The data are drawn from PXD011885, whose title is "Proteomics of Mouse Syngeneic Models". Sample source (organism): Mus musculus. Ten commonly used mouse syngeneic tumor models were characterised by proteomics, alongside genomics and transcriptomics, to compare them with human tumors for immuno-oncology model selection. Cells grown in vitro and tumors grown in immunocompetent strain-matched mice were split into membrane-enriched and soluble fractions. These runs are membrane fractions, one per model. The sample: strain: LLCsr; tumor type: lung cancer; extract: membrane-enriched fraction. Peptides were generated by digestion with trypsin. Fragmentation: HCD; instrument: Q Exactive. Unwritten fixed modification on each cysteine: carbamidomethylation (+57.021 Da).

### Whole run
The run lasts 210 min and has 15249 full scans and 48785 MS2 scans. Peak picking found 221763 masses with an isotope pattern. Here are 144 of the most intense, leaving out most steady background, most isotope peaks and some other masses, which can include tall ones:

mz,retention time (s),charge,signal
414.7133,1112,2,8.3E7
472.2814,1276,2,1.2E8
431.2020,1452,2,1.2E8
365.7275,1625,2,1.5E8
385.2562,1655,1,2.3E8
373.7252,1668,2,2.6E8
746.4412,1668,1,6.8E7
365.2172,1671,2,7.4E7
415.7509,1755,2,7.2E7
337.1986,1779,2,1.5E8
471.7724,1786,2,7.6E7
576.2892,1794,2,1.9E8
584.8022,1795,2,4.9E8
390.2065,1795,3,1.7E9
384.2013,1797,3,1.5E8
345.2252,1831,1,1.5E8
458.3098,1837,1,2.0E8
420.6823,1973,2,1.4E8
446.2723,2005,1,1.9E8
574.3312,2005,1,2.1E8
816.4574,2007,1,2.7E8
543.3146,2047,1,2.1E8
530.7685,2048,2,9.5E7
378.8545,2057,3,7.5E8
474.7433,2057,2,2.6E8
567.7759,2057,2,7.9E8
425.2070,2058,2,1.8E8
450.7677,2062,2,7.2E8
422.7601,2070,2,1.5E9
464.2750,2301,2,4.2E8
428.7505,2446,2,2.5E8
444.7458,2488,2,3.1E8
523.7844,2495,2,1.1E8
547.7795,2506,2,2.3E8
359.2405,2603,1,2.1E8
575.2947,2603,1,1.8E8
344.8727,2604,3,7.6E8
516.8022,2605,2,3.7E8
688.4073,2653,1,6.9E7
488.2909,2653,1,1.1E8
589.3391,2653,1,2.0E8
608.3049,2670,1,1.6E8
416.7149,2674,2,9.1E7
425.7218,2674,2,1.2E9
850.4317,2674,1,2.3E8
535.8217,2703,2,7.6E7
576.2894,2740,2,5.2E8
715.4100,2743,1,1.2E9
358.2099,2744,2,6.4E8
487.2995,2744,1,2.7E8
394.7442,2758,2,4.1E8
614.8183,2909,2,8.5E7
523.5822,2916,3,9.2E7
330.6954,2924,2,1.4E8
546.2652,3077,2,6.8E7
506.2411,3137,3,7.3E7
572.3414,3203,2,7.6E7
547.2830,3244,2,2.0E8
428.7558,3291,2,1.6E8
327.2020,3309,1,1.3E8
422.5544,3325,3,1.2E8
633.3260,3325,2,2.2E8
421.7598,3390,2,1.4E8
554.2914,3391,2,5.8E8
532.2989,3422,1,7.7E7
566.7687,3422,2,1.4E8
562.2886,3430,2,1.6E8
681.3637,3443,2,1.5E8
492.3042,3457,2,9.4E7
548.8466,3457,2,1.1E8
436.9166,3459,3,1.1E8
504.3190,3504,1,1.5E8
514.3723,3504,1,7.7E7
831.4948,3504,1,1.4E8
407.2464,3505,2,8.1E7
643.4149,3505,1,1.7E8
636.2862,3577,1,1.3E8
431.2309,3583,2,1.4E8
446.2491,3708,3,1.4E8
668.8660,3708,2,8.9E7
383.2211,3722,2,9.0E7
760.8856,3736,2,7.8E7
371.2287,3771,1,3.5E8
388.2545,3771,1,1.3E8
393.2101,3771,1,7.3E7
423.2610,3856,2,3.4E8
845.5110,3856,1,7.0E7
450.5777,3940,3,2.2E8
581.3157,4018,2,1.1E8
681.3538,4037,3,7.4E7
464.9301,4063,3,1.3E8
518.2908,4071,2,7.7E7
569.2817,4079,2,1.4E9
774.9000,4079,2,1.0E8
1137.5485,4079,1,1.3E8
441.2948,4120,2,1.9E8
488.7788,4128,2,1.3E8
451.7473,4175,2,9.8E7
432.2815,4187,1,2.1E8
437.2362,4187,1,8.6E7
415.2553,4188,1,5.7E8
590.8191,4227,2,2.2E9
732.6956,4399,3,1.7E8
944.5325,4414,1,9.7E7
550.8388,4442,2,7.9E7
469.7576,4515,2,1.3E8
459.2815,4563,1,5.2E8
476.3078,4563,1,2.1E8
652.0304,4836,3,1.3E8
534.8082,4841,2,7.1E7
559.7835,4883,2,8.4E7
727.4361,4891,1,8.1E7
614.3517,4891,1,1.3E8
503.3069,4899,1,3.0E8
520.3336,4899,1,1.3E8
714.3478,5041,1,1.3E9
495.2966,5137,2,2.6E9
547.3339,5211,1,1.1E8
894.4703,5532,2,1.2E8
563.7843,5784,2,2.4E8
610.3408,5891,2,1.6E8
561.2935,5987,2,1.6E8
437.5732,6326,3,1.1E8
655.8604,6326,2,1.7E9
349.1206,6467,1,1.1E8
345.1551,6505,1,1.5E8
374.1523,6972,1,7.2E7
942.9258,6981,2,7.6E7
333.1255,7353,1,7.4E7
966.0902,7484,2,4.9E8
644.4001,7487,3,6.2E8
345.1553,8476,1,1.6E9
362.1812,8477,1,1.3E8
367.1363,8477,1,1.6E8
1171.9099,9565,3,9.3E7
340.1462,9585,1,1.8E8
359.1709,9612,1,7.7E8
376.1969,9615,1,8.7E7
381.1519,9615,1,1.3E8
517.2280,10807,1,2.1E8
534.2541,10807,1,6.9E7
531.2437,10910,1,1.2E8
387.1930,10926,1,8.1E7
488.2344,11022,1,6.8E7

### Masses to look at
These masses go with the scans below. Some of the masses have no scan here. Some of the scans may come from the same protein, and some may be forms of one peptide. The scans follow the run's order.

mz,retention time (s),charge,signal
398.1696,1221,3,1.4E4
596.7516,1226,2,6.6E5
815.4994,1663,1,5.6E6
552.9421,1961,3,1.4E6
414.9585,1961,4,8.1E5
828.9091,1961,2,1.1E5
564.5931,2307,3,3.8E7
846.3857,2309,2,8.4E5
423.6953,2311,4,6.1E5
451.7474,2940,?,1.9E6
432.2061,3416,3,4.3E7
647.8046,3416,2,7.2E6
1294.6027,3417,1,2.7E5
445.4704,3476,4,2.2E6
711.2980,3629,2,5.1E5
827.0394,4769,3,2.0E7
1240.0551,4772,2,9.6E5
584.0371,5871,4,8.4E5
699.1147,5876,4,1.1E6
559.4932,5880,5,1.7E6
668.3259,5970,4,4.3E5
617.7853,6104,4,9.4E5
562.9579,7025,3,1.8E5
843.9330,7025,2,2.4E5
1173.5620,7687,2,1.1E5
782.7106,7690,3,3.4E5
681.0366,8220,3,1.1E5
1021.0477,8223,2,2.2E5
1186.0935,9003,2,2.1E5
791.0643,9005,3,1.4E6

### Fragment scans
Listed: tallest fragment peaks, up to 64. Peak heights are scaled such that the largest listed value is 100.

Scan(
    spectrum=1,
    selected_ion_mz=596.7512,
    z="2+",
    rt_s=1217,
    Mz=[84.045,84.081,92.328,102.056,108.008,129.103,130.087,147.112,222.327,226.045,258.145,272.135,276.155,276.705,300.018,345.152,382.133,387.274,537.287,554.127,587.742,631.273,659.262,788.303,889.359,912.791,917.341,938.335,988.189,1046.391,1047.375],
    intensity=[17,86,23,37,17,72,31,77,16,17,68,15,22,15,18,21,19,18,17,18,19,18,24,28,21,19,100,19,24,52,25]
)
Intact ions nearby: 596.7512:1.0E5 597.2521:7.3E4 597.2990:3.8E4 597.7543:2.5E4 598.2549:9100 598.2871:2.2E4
ID: RDEEEEEEK, probability 85%
Peak labels:
84.05	imm E-18
84.08	imm K-17
102.06	imm E
129.10	y(1)-18
130.09	y(1)-17
147.11	y(1)
258.15	y(2)-18
272.14	b(2)
276.16	y(2)
587.74	precursor-18(2+)
659.26	b(5)
788.30	b(6)
917.34	b(7)
1046.39	b(8)

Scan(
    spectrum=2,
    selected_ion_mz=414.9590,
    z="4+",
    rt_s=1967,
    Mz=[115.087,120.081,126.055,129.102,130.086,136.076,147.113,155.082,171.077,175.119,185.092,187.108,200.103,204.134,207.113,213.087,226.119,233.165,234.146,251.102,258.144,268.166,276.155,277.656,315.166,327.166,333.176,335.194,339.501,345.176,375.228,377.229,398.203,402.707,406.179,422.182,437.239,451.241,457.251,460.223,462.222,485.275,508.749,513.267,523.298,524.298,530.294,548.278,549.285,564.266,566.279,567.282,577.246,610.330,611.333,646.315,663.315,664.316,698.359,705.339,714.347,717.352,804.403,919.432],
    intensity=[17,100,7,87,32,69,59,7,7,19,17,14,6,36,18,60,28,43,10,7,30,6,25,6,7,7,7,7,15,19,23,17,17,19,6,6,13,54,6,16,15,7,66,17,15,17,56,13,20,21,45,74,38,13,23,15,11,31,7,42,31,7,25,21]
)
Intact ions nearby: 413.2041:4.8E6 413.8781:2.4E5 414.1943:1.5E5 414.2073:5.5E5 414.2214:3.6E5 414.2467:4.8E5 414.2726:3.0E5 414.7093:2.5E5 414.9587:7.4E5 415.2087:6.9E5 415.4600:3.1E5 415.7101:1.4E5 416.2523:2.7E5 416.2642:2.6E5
ID: KTDAPQPDVKDEEGK, probability 99%
Peak labels:
129.10	y(1)-18
130.09	y(1)-17
147.11	y(1)
187.11	y(2)-17
204.13	y(2)
315.17	y(3)-18
327.17	b(3)-18
333.18	y(3)
339.50	y(9)(3+)
345.18	b(3)
398.20	b(4)-18
402.71	y(7)(2+)
460.22	y(8)(2+)
462.22	y(4)
485.28	a(5)
508.75	y(9)(2+)
513.27	b(5)
564.27	y(10)-17(2+)
577.25	y(5)
705.34	y(6)
804.40	y(7)
919.43	y(8)

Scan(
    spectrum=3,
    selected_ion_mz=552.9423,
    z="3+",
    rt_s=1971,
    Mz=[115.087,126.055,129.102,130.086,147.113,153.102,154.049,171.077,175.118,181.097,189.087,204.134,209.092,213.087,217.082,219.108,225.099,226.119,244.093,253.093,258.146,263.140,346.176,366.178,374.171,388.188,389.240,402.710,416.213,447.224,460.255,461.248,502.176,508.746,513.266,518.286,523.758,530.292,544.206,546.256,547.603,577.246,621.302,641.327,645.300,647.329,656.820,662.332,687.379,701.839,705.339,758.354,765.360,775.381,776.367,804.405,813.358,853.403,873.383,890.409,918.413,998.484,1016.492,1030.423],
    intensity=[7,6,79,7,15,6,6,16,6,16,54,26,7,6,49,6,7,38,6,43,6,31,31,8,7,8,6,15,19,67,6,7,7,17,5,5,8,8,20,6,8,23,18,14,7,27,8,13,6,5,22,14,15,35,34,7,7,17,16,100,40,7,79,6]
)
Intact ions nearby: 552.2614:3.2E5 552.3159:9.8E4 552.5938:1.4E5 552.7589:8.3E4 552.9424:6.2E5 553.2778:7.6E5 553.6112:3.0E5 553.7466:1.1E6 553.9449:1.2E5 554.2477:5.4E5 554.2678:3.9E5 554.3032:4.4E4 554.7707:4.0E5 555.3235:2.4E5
Same neutral mass as scan 2, in a different charge state and at about the same time. Recurring here: that scan's b(5), y(1), y(2), y(5), y(6), y(7), y(7)(2+) and y(9)(2+).
ID: KTDAPQPDVKDEEGK, probability 99%
Peak labels:
129.10	y(1)-18
130.09	y(1)-17
147.11	y(1)
204.13	y(2)
402.71	y(7)(2+)
416.21	b(4)
508.75	y(9)(2+)
513.27	b(5)
577.25	y(5)
621.30	y(11)(2+)
641.33	b(6)
656.82	y(12)(2+)
705.34	y(6)
804.41	y(7)
853.40	b(8)
998.48	y(9)-18
1016.49	y(9)

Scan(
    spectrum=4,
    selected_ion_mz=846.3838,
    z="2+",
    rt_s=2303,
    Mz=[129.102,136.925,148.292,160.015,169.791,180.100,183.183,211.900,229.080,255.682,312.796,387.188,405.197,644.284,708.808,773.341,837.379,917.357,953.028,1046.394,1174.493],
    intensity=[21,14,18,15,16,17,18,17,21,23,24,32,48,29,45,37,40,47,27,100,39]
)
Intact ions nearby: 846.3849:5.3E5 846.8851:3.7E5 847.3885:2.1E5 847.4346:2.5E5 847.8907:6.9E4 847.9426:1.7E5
ID: RDEEEEEEKLEEK, probability 99%
Peak labels:
129.10	y(1)-18
387.19	y(3)-18
405.20	y(3)
644.28	b(10)(2+)
708.81	b(11)(2+)
773.34	b(12)(2+)
837.38	precursor-18(2+)
917.36	b(7)
1046.39	b(8)
1174.49	b(9)

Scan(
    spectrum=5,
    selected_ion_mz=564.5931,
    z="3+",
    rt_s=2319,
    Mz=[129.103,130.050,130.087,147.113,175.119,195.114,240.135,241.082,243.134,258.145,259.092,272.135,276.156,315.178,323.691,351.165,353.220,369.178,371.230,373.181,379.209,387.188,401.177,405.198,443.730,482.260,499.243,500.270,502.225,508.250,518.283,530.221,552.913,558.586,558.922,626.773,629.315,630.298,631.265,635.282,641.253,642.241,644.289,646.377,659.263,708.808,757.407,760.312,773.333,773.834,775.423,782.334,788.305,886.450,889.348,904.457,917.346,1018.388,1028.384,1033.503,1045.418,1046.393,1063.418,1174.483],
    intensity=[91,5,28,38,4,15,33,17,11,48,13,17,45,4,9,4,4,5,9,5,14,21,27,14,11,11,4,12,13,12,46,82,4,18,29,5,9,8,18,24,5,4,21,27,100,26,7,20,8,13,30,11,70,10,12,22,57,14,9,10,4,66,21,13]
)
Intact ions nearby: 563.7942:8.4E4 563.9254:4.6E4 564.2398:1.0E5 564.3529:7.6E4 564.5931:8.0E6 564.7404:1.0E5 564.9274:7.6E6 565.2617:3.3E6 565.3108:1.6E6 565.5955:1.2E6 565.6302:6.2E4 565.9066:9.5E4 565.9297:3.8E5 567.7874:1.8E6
Same neutral mass as scan 4, in a different charge state and at about the same time. The peaks in common include that scan's b(7), b(8), b(9), b(10)(2+), b(11)(2+), b(12)(2+) and y(3).
ID: RDEEEEEEKLEEK, probability 99%
Peak labels:
129.10	y(1)-18
130.09	y(1)-17
147.11	y(1)
241.08	internal EE-18
243.13	internal LE
258.15	y(2)-18
259.09	internal EE
272.14	b(2)
276.16	y(2)
315.18	y(5)-17(2+)
323.69	y(5)(2+)
353.22	internal EKL-18
371.23	internal EKL
373.18	a(3)
379.21	y(6)-18(2+)
387.19	y(3)-18
401.18	b(3)
405.20	y(3)
443.73	y(7)-18(2+)
500.27	y(4)-18
502.23	a(4)
508.25	y(8)-18(2+)
518.28	y(4)
530.22	b(4)
558.59	precursor-18(3+)
558.92	precursor-17(3+)
631.27	a(5)
635.28	b(10)-18(2+)
641.25	b(5)-18
642.24	b(5)-17
644.29	b(10)(2+)
646.38	y(5)
659.26	b(5)
708.81	b(11)(2+)
757.41	y(6)-18
760.31	a(6)
773.33	b(12)(2+)
773.83	b(12)(2+) iso1
775.42	y(6)
788.31	b(6)
886.45	y(7)-18
889.35	a(7)
904.46	y(7)
917.35	b(7)
1028.38	b(8)-18
1033.50	y(8)
1046.39	b(8)
1174.48	b(9)

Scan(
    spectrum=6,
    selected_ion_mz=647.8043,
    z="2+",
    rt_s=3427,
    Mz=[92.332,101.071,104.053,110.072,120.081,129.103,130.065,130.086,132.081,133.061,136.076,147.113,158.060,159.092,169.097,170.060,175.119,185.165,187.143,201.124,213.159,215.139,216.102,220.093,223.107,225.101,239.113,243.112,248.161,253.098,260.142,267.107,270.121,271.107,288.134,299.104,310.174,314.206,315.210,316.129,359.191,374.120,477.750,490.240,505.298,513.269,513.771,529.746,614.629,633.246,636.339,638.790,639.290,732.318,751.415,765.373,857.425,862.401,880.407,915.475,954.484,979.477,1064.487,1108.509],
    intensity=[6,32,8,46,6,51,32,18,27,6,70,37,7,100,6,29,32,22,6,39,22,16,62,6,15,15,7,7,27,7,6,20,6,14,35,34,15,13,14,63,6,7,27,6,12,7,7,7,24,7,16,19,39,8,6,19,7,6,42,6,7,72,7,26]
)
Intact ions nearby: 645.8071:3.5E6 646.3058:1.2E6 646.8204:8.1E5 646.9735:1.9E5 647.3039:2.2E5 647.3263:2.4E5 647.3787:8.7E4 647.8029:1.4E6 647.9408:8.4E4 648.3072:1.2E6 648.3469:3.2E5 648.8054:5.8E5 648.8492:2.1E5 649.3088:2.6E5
ID: WEVDEMKETK, probability 99%
Peak labels:
104.05	imm M
129.10	y(1)-18
130.09	y(1)-17
147.11	y(1)
159.09	imm W
248.16	y(2)
260.14	internal MK
288.13	a(2)
316.13	b(2)
359.19	y(3)-18
490.24	y(8)(2+)
505.30	y(4)
636.34	y(5)
639.29	precursor-17(2+)
862.40	y(7)-18
880.41	y(7)
979.48	y(8)

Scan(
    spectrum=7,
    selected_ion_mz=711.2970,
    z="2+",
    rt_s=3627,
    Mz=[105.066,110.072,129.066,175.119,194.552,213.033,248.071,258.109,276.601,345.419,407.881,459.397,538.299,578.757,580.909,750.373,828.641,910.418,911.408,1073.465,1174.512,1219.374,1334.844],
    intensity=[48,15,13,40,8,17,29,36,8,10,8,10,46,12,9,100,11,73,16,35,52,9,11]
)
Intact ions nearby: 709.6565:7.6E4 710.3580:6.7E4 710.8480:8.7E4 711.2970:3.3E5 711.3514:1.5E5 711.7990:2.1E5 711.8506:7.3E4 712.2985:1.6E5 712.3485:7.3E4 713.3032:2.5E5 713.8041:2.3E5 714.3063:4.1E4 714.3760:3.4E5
ID: SCTYCPDYTVR, probability 99%
Peak labels:
175.12	y(1)
248.07	b(2)
538.30	y(4)
578.76	y(9)-18(2+)
750.37	y(6)
910.42	y(7)
1073.47	y(8)
1174.51	y(9)

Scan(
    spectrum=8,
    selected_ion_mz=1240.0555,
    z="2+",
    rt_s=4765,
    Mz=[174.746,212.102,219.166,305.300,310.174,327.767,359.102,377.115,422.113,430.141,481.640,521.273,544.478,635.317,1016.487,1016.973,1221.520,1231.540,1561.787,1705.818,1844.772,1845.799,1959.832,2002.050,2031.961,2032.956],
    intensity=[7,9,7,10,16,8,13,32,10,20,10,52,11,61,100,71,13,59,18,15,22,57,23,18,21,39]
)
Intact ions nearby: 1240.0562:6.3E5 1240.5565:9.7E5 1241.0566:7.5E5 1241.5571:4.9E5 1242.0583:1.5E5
ID: CESAPGCGVWQRPMIDNPNYK, probability 90%
Peak labels:
212.10	internal NP
310.17	y(2)
359.10	b(3)-18
377.12	b(3)
430.14	b(4)-18
521.27	y(4)
635.32	y(5)
1016.49	y(17)(2+)
1231.54	precursor-17(2+)
1561.79	y(12)
1844.77	b(16)
2031.96	y(17)
2032.96	y(17) iso1

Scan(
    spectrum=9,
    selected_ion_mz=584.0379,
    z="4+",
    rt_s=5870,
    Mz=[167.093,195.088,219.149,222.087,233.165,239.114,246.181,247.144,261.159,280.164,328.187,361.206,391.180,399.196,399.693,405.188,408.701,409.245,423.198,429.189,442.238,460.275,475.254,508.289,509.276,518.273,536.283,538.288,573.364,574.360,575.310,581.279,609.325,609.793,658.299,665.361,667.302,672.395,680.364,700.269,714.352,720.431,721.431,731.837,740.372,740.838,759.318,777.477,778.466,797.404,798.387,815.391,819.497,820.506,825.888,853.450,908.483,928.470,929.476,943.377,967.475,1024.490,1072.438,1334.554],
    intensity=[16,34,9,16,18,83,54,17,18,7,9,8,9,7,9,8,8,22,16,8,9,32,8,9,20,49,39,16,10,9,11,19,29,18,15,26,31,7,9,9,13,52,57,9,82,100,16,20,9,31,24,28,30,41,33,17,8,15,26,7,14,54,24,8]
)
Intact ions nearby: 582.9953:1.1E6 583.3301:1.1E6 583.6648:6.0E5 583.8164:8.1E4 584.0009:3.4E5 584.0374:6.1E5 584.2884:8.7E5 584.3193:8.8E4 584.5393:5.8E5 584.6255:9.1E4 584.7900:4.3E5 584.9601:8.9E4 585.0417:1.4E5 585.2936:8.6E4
ID: THPSIFGIFDGHGGETAAEYVK, probability 99%
Peak labels:
167.09	internal GH-28
195.09	internal GH
233.17	internal IF-28
239.11	b(2)
246.18	y(2)
261.16	internal IF
405.19	b(4)-18
409.25	y(3)
423.20	b(4)
508.29	a(5)
518.27	b(5)-18
536.28	b(5)
538.29	y(4)
581.28	y(11)(2+)
609.33	y(5)
609.79	y(12)(2+)
658.30	y(13)-18(2+)
667.30	y(13)(2+)
680.36	y(6)
731.84	y(14)-18(2+)
740.37	b(7)
740.84	y(14)(2+)
825.89	y(16)(2+)
853.45	b(8)
967.48	y(9)
1024.49	y(10)

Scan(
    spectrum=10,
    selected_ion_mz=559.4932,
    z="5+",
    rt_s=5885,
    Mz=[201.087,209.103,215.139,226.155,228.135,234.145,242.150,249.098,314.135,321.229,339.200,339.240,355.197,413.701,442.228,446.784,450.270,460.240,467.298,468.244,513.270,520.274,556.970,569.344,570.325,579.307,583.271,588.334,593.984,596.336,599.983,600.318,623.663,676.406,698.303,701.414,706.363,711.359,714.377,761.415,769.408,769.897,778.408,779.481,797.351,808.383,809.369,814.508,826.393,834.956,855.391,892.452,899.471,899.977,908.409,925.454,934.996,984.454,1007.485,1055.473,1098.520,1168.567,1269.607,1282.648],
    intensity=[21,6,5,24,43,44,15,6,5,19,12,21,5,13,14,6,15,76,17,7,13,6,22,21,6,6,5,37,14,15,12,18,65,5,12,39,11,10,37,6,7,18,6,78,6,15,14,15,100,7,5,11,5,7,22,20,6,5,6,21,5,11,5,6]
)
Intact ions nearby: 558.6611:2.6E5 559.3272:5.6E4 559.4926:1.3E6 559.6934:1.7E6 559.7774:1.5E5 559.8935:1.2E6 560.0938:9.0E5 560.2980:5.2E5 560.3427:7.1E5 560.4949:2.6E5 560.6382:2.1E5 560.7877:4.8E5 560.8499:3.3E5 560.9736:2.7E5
ID: KPLQEDDVAEIQHAEEFLIKPESK, probability 99%
Peak labels:
201.09	internal AE
209.10	internal HA
226.16	b(2)
234.15	y(2)
242.15	internal LQ
314.14	internal PES
321.23	b(3)-18
339.20	internal PLQ
339.24	b(3)
355.20	internal KPE
413.70	b(7)(2+)
442.23	y(4)-18
450.27	b(4)-17
460.24	y(4)
467.30	b(4)
468.24	internal PLQE
556.97	y(14)(3+)
570.33	y(5)-18
579.31	b(5)-17
583.27	internal PLQED
588.33	y(5)
596.34	b(5)
599.98	y(15)(3+)
600.32	y(15)(3+) iso1
623.66	y(16)(3+)
698.30	internal PLQEDD
701.41	y(6)
711.36	b(6)
714.38	y(12)(2+)
769.41	y(13)-18(2+)
769.90	y(13)-17(2+)
778.41	y(13)(2+)
808.38	b(7)-18
809.37	b(7)-17
814.51	y(7)
826.39	b(7)
834.96	y(14)(2+)
899.47	y(15)(2+)
899.98	y(15)(2+) iso1
925.45	b(8)
935.00	y(16)(2+)

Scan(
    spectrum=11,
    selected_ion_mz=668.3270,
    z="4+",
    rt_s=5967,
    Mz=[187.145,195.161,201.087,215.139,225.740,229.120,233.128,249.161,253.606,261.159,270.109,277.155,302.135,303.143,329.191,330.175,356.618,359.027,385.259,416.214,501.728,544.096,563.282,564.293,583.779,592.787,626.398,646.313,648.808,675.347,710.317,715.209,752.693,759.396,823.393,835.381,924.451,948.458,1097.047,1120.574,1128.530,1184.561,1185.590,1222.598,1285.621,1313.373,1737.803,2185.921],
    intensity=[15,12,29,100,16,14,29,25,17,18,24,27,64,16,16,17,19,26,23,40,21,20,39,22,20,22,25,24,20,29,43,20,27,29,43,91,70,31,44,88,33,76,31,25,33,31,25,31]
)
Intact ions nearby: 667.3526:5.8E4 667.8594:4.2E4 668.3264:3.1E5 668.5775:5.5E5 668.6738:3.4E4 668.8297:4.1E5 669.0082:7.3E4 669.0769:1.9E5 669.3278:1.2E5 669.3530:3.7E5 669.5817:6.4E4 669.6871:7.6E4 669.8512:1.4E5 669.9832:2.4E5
ID: TAELSLDQFHDKTPYTIM[Oxidation]FGPDK, probability 90%
Peak labels:
270.11	internal GPD
302.14	b(3)
416.21	y(4)
563.28	y(5)
583.78	y(10)-18(2+)
592.79	y(10)(2+)
710.32	y(6)
752.69	y(19)(3+)
924.45	y(8)
1120.57	y(10)-64
1128.53	y(19)(2+)
1184.56	y(10)
1285.62	y(11)

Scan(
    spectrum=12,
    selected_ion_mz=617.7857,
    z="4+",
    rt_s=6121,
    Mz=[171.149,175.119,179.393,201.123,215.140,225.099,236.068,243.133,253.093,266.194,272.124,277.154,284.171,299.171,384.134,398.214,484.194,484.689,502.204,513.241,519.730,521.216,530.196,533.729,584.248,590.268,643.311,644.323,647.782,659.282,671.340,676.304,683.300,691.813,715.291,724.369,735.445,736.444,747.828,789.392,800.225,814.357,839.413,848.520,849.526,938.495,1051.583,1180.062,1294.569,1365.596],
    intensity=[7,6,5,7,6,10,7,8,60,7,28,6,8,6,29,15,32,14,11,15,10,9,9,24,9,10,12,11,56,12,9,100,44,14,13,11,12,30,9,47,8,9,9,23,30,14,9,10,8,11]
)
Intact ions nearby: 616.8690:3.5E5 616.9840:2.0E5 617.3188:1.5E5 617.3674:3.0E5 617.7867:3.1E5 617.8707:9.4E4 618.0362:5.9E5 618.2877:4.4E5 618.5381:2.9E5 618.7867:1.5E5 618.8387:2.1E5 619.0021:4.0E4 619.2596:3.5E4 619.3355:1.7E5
ID: DHMVTMHDVLDAQWLYDNHK, probability 99%
Peak labels:
201.12	internal VT
225.10	a(2)
253.09	b(2)
277.15	internal LY
284.17	y(2)
384.13	b(3)
398.21	y(3)
484.19	b(8)(2+)
513.24	y(4)
530.20	internal YDNH
533.73	b(9)(2+)
584.25	b(5)
590.27	b(10)(2+)
647.78	b(11)(2+)
659.28	y(5)-17
676.30	y(5)
683.30	b(12)(2+)
715.29	b(6)
789.39	y(6)
1365.60	b(12)

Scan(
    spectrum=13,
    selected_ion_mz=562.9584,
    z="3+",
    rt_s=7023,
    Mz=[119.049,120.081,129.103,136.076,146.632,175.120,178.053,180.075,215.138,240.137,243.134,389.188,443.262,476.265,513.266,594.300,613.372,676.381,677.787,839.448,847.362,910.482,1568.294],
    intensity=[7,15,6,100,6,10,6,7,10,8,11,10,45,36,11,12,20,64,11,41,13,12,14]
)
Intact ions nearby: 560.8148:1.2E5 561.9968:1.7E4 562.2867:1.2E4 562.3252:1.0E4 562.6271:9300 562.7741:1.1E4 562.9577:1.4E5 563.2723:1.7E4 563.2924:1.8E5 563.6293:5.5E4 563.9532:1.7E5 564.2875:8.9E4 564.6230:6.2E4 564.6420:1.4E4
ID: LEAQAYTAYLSGMLR, probability 99%
Peak labels:
136.08	imm Y
175.12	y(1)
215.14	a(2)
243.13	b(2)
389.19	internal LSGM
476.27	y(4)
513.27	b(5)
676.38	y(6)
839.45	y(7)
910.48	y(8)

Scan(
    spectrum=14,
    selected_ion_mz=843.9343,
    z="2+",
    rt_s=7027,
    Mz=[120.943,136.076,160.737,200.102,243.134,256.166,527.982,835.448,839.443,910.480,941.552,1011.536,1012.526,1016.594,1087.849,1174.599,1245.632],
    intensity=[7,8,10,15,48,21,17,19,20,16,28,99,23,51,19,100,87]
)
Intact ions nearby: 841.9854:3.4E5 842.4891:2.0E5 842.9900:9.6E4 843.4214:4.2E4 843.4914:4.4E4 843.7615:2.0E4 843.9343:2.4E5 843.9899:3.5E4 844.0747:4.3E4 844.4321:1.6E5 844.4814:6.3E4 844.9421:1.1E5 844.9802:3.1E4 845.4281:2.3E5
Same neutral mass as scan 13, in a different charge state and at about the same time. The peaks in common include that scan's b(2), y(7) and y(8).
ID: LEAQAYTAYLSGMLR, probability 90%
Peak labels:
136.08	imm Y
200.10	internal AQ
243.13	b(2)
839.44	y(7)
910.48	y(8)
1011.54	y(9)
1174.60	y(10)
1245.63	y(11)

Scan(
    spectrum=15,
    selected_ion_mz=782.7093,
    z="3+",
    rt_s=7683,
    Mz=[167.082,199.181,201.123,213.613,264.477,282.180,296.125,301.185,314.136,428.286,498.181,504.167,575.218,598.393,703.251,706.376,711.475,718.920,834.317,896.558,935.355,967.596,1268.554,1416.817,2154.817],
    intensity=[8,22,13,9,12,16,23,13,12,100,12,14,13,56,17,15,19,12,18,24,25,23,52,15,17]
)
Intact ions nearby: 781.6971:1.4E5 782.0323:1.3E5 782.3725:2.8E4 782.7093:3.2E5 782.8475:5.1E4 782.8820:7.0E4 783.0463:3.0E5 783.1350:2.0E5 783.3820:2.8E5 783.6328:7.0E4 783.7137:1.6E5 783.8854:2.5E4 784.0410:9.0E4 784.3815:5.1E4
ID: QDMEQAMTPSEMANALGLPALK, probability 90%
Peak labels:
282.18	internal LPA
296.13	internal PSE-18
314.14	internal PSE
428.29	y(4)
504.17	b(4)
598.39	y(6)
706.38	y(14)(2+)
711.48	y(7)
834.32	b(7)
896.56	y(9)
935.36	b(8)
967.60	y(10)

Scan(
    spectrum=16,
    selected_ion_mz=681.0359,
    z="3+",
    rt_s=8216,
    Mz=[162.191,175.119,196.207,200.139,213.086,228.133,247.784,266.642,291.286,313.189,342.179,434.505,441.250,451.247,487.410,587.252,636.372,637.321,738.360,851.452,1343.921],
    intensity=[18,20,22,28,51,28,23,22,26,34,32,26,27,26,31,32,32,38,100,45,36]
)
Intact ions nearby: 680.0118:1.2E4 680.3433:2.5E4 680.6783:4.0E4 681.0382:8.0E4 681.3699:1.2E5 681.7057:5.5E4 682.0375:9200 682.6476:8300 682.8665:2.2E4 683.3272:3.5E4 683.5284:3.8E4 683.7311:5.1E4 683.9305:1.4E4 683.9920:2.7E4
ID: NLNVVIPDPDILTFDLDK, probability 90%
Peak labels:
200.14	a(2)
213.09	internal PD
228.13	b(2)
313.19	internal NVV
342.18	b(3)
441.25	b(4)
636.37	b(6)-17
637.32	y(5)
738.36	y(6)
851.45	y(7)

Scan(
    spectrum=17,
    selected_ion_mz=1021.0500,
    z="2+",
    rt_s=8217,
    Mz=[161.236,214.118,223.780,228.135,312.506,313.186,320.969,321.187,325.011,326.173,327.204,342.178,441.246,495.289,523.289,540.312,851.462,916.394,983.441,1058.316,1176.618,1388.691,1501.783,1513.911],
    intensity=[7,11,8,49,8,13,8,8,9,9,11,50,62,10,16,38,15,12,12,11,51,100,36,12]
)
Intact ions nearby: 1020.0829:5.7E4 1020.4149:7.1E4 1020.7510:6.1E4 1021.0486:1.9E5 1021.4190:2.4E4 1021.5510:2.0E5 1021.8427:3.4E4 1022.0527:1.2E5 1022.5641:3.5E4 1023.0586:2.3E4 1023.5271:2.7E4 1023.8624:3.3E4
Same neutral mass as scan 16, at another charge and at about the same time. Recurring here: scan 16's b(2), b(3) and b(4).
ID: NLNVVIPDPDILTFDLDK, probability 90%
Peak labels:
214.12	internal NV
228.14	b(2)
313.19	internal NVV
326.17	internal IPD
327.20	internal LNV
342.18	b(3)
441.25	b(4)
523.29	b(5)-17
540.31	b(5)
1176.62	y(10)
1388.69	y(12)
1501.78	y(13)

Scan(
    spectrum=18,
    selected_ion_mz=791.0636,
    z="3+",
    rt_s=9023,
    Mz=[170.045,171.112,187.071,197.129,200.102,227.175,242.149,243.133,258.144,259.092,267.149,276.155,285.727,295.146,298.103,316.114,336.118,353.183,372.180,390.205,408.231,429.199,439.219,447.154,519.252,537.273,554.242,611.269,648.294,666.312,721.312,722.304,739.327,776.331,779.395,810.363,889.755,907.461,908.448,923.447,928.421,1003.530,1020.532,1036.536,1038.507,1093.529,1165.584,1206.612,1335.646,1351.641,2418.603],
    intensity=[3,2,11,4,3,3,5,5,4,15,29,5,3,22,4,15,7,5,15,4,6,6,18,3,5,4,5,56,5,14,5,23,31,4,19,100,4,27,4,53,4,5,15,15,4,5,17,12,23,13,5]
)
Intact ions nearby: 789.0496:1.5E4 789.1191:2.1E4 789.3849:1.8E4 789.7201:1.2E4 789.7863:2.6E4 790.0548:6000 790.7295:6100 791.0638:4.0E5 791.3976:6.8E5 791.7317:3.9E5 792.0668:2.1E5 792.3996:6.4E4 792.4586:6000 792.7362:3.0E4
ID: FFLEEIQLGEELLAQGDYEK, probability 99%
Peak labels:
171.11	internal LG
187.07	internal GE
200.10	internal AQ
227.18	internal LL
242.15	internal IQ
243.13	internal LE
258.14	y(2)-18
259.09	internal EE
267.15	a(2)
276.16	y(2)
295.15	b(2)
298.10	internal GEE-18
316.11	internal GEE
336.12	internal GDY
372.18	internal LEE
390.21	internal FLE
408.23	b(3)
429.20	internal LGEE
439.22	y(3)
519.25	b(4)-18
537.27	b(4)
554.24	y(4)
611.27	y(5)
648.29	b(5)-18
666.31	b(5)
721.31	y(6)-18
722.30	y(6)-17
739.33	y(6)
779.40	b(6)
810.36	y(7)
907.46	b(7)
923.45	y(8)
1003.53	b(8)-17
1020.53	b(8)
1036.54	y(9)
1165.58	y(10)
1206.61	b(10)
1335.65	b(11)
1351.64	y(12)

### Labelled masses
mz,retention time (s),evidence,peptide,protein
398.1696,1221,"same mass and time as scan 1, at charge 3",RDEEEEEEK,Canx
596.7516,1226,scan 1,RDEEEEEEK,Canx
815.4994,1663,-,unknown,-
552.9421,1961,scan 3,KTDAPQPDVKDEEGK,Canx
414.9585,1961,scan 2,KTDAPQPDVKDEEGK,Canx
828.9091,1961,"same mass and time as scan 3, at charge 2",KTDAPQPDVKDEEGK,Canx
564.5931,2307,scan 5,RDEEEEEEKLEEK,Canx
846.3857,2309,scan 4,RDEEEEEEKLEEK,Canx
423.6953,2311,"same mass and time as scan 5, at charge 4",RDEEEEEEKLEEK,Canx
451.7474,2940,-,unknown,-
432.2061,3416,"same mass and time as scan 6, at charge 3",WEVDEMKETK,Canx
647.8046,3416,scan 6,WEVDEMKETK,Canx
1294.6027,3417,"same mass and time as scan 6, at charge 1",WEVDEMKETK,Canx
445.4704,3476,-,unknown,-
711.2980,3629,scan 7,SCTYCPDYTVR,Cnnm3
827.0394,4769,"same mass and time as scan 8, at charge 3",CESAPGCGVWQRPMIDNPNYK,Canx
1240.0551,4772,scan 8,CESAPGCGVWQRPMIDNPNYK,Canx
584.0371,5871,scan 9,THPSIFGIFDGHGGETAAEYVK,Ppm1l
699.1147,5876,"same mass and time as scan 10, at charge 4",KPLQEDDVAEIQHAEEFLIKPESK,Dkc1
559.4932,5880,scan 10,KPLQEDDVAEIQHAEEFLIKPESK,Dkc1
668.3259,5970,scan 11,TAELSLDQFHDKTPYTIM[Oxidation]FGPDK,Canx
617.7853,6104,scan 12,DHMVTMHDVLDAQWLYDNHK,Dkc1
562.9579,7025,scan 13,LEAQAYTAYLSGMLR,Srp68
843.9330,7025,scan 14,LEAQAYTAYLSGMLR,Srp68
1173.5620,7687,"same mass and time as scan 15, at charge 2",QDMEQAMTPSEMANALGLPALK,Arl1
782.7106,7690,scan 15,QDMEQAMTPSEMANALGLPALK,Arl1
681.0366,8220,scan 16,NLNVVIPDPDILTFDLDK,Ppm1l
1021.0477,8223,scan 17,NLNVVIPDPDILTFDLDK,Ppm1l
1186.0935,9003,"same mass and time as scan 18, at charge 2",FFLEEIQLGEELLAQGDYEK,Tomm20
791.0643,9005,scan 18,FFLEEIQLGEELLAQGDYEK,Tomm20

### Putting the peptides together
- Scans 1, 2, 3, 4, 5, 6, 8 and 11: 6 peptides of Calnexin (Canx, P35564). These scans cover residues 105-114, 172-194, 361-381, 517-531 and 538-550 of its 591 residues.
- Scans 9, 16 and 17: 2 peptides of Protein phosphatase 1L (Ppm1l, Q8BHN0). These scans cover residues 119-140 and 274-291 of its 360 residues.
- Scans 10 and 12: 2 peptides of H/ACA ribonucleoprotein complex subunit DKC1 (Dkc1, Q9ESX5). These scans cover residues 20-43 and 258-277 of its 509 residues.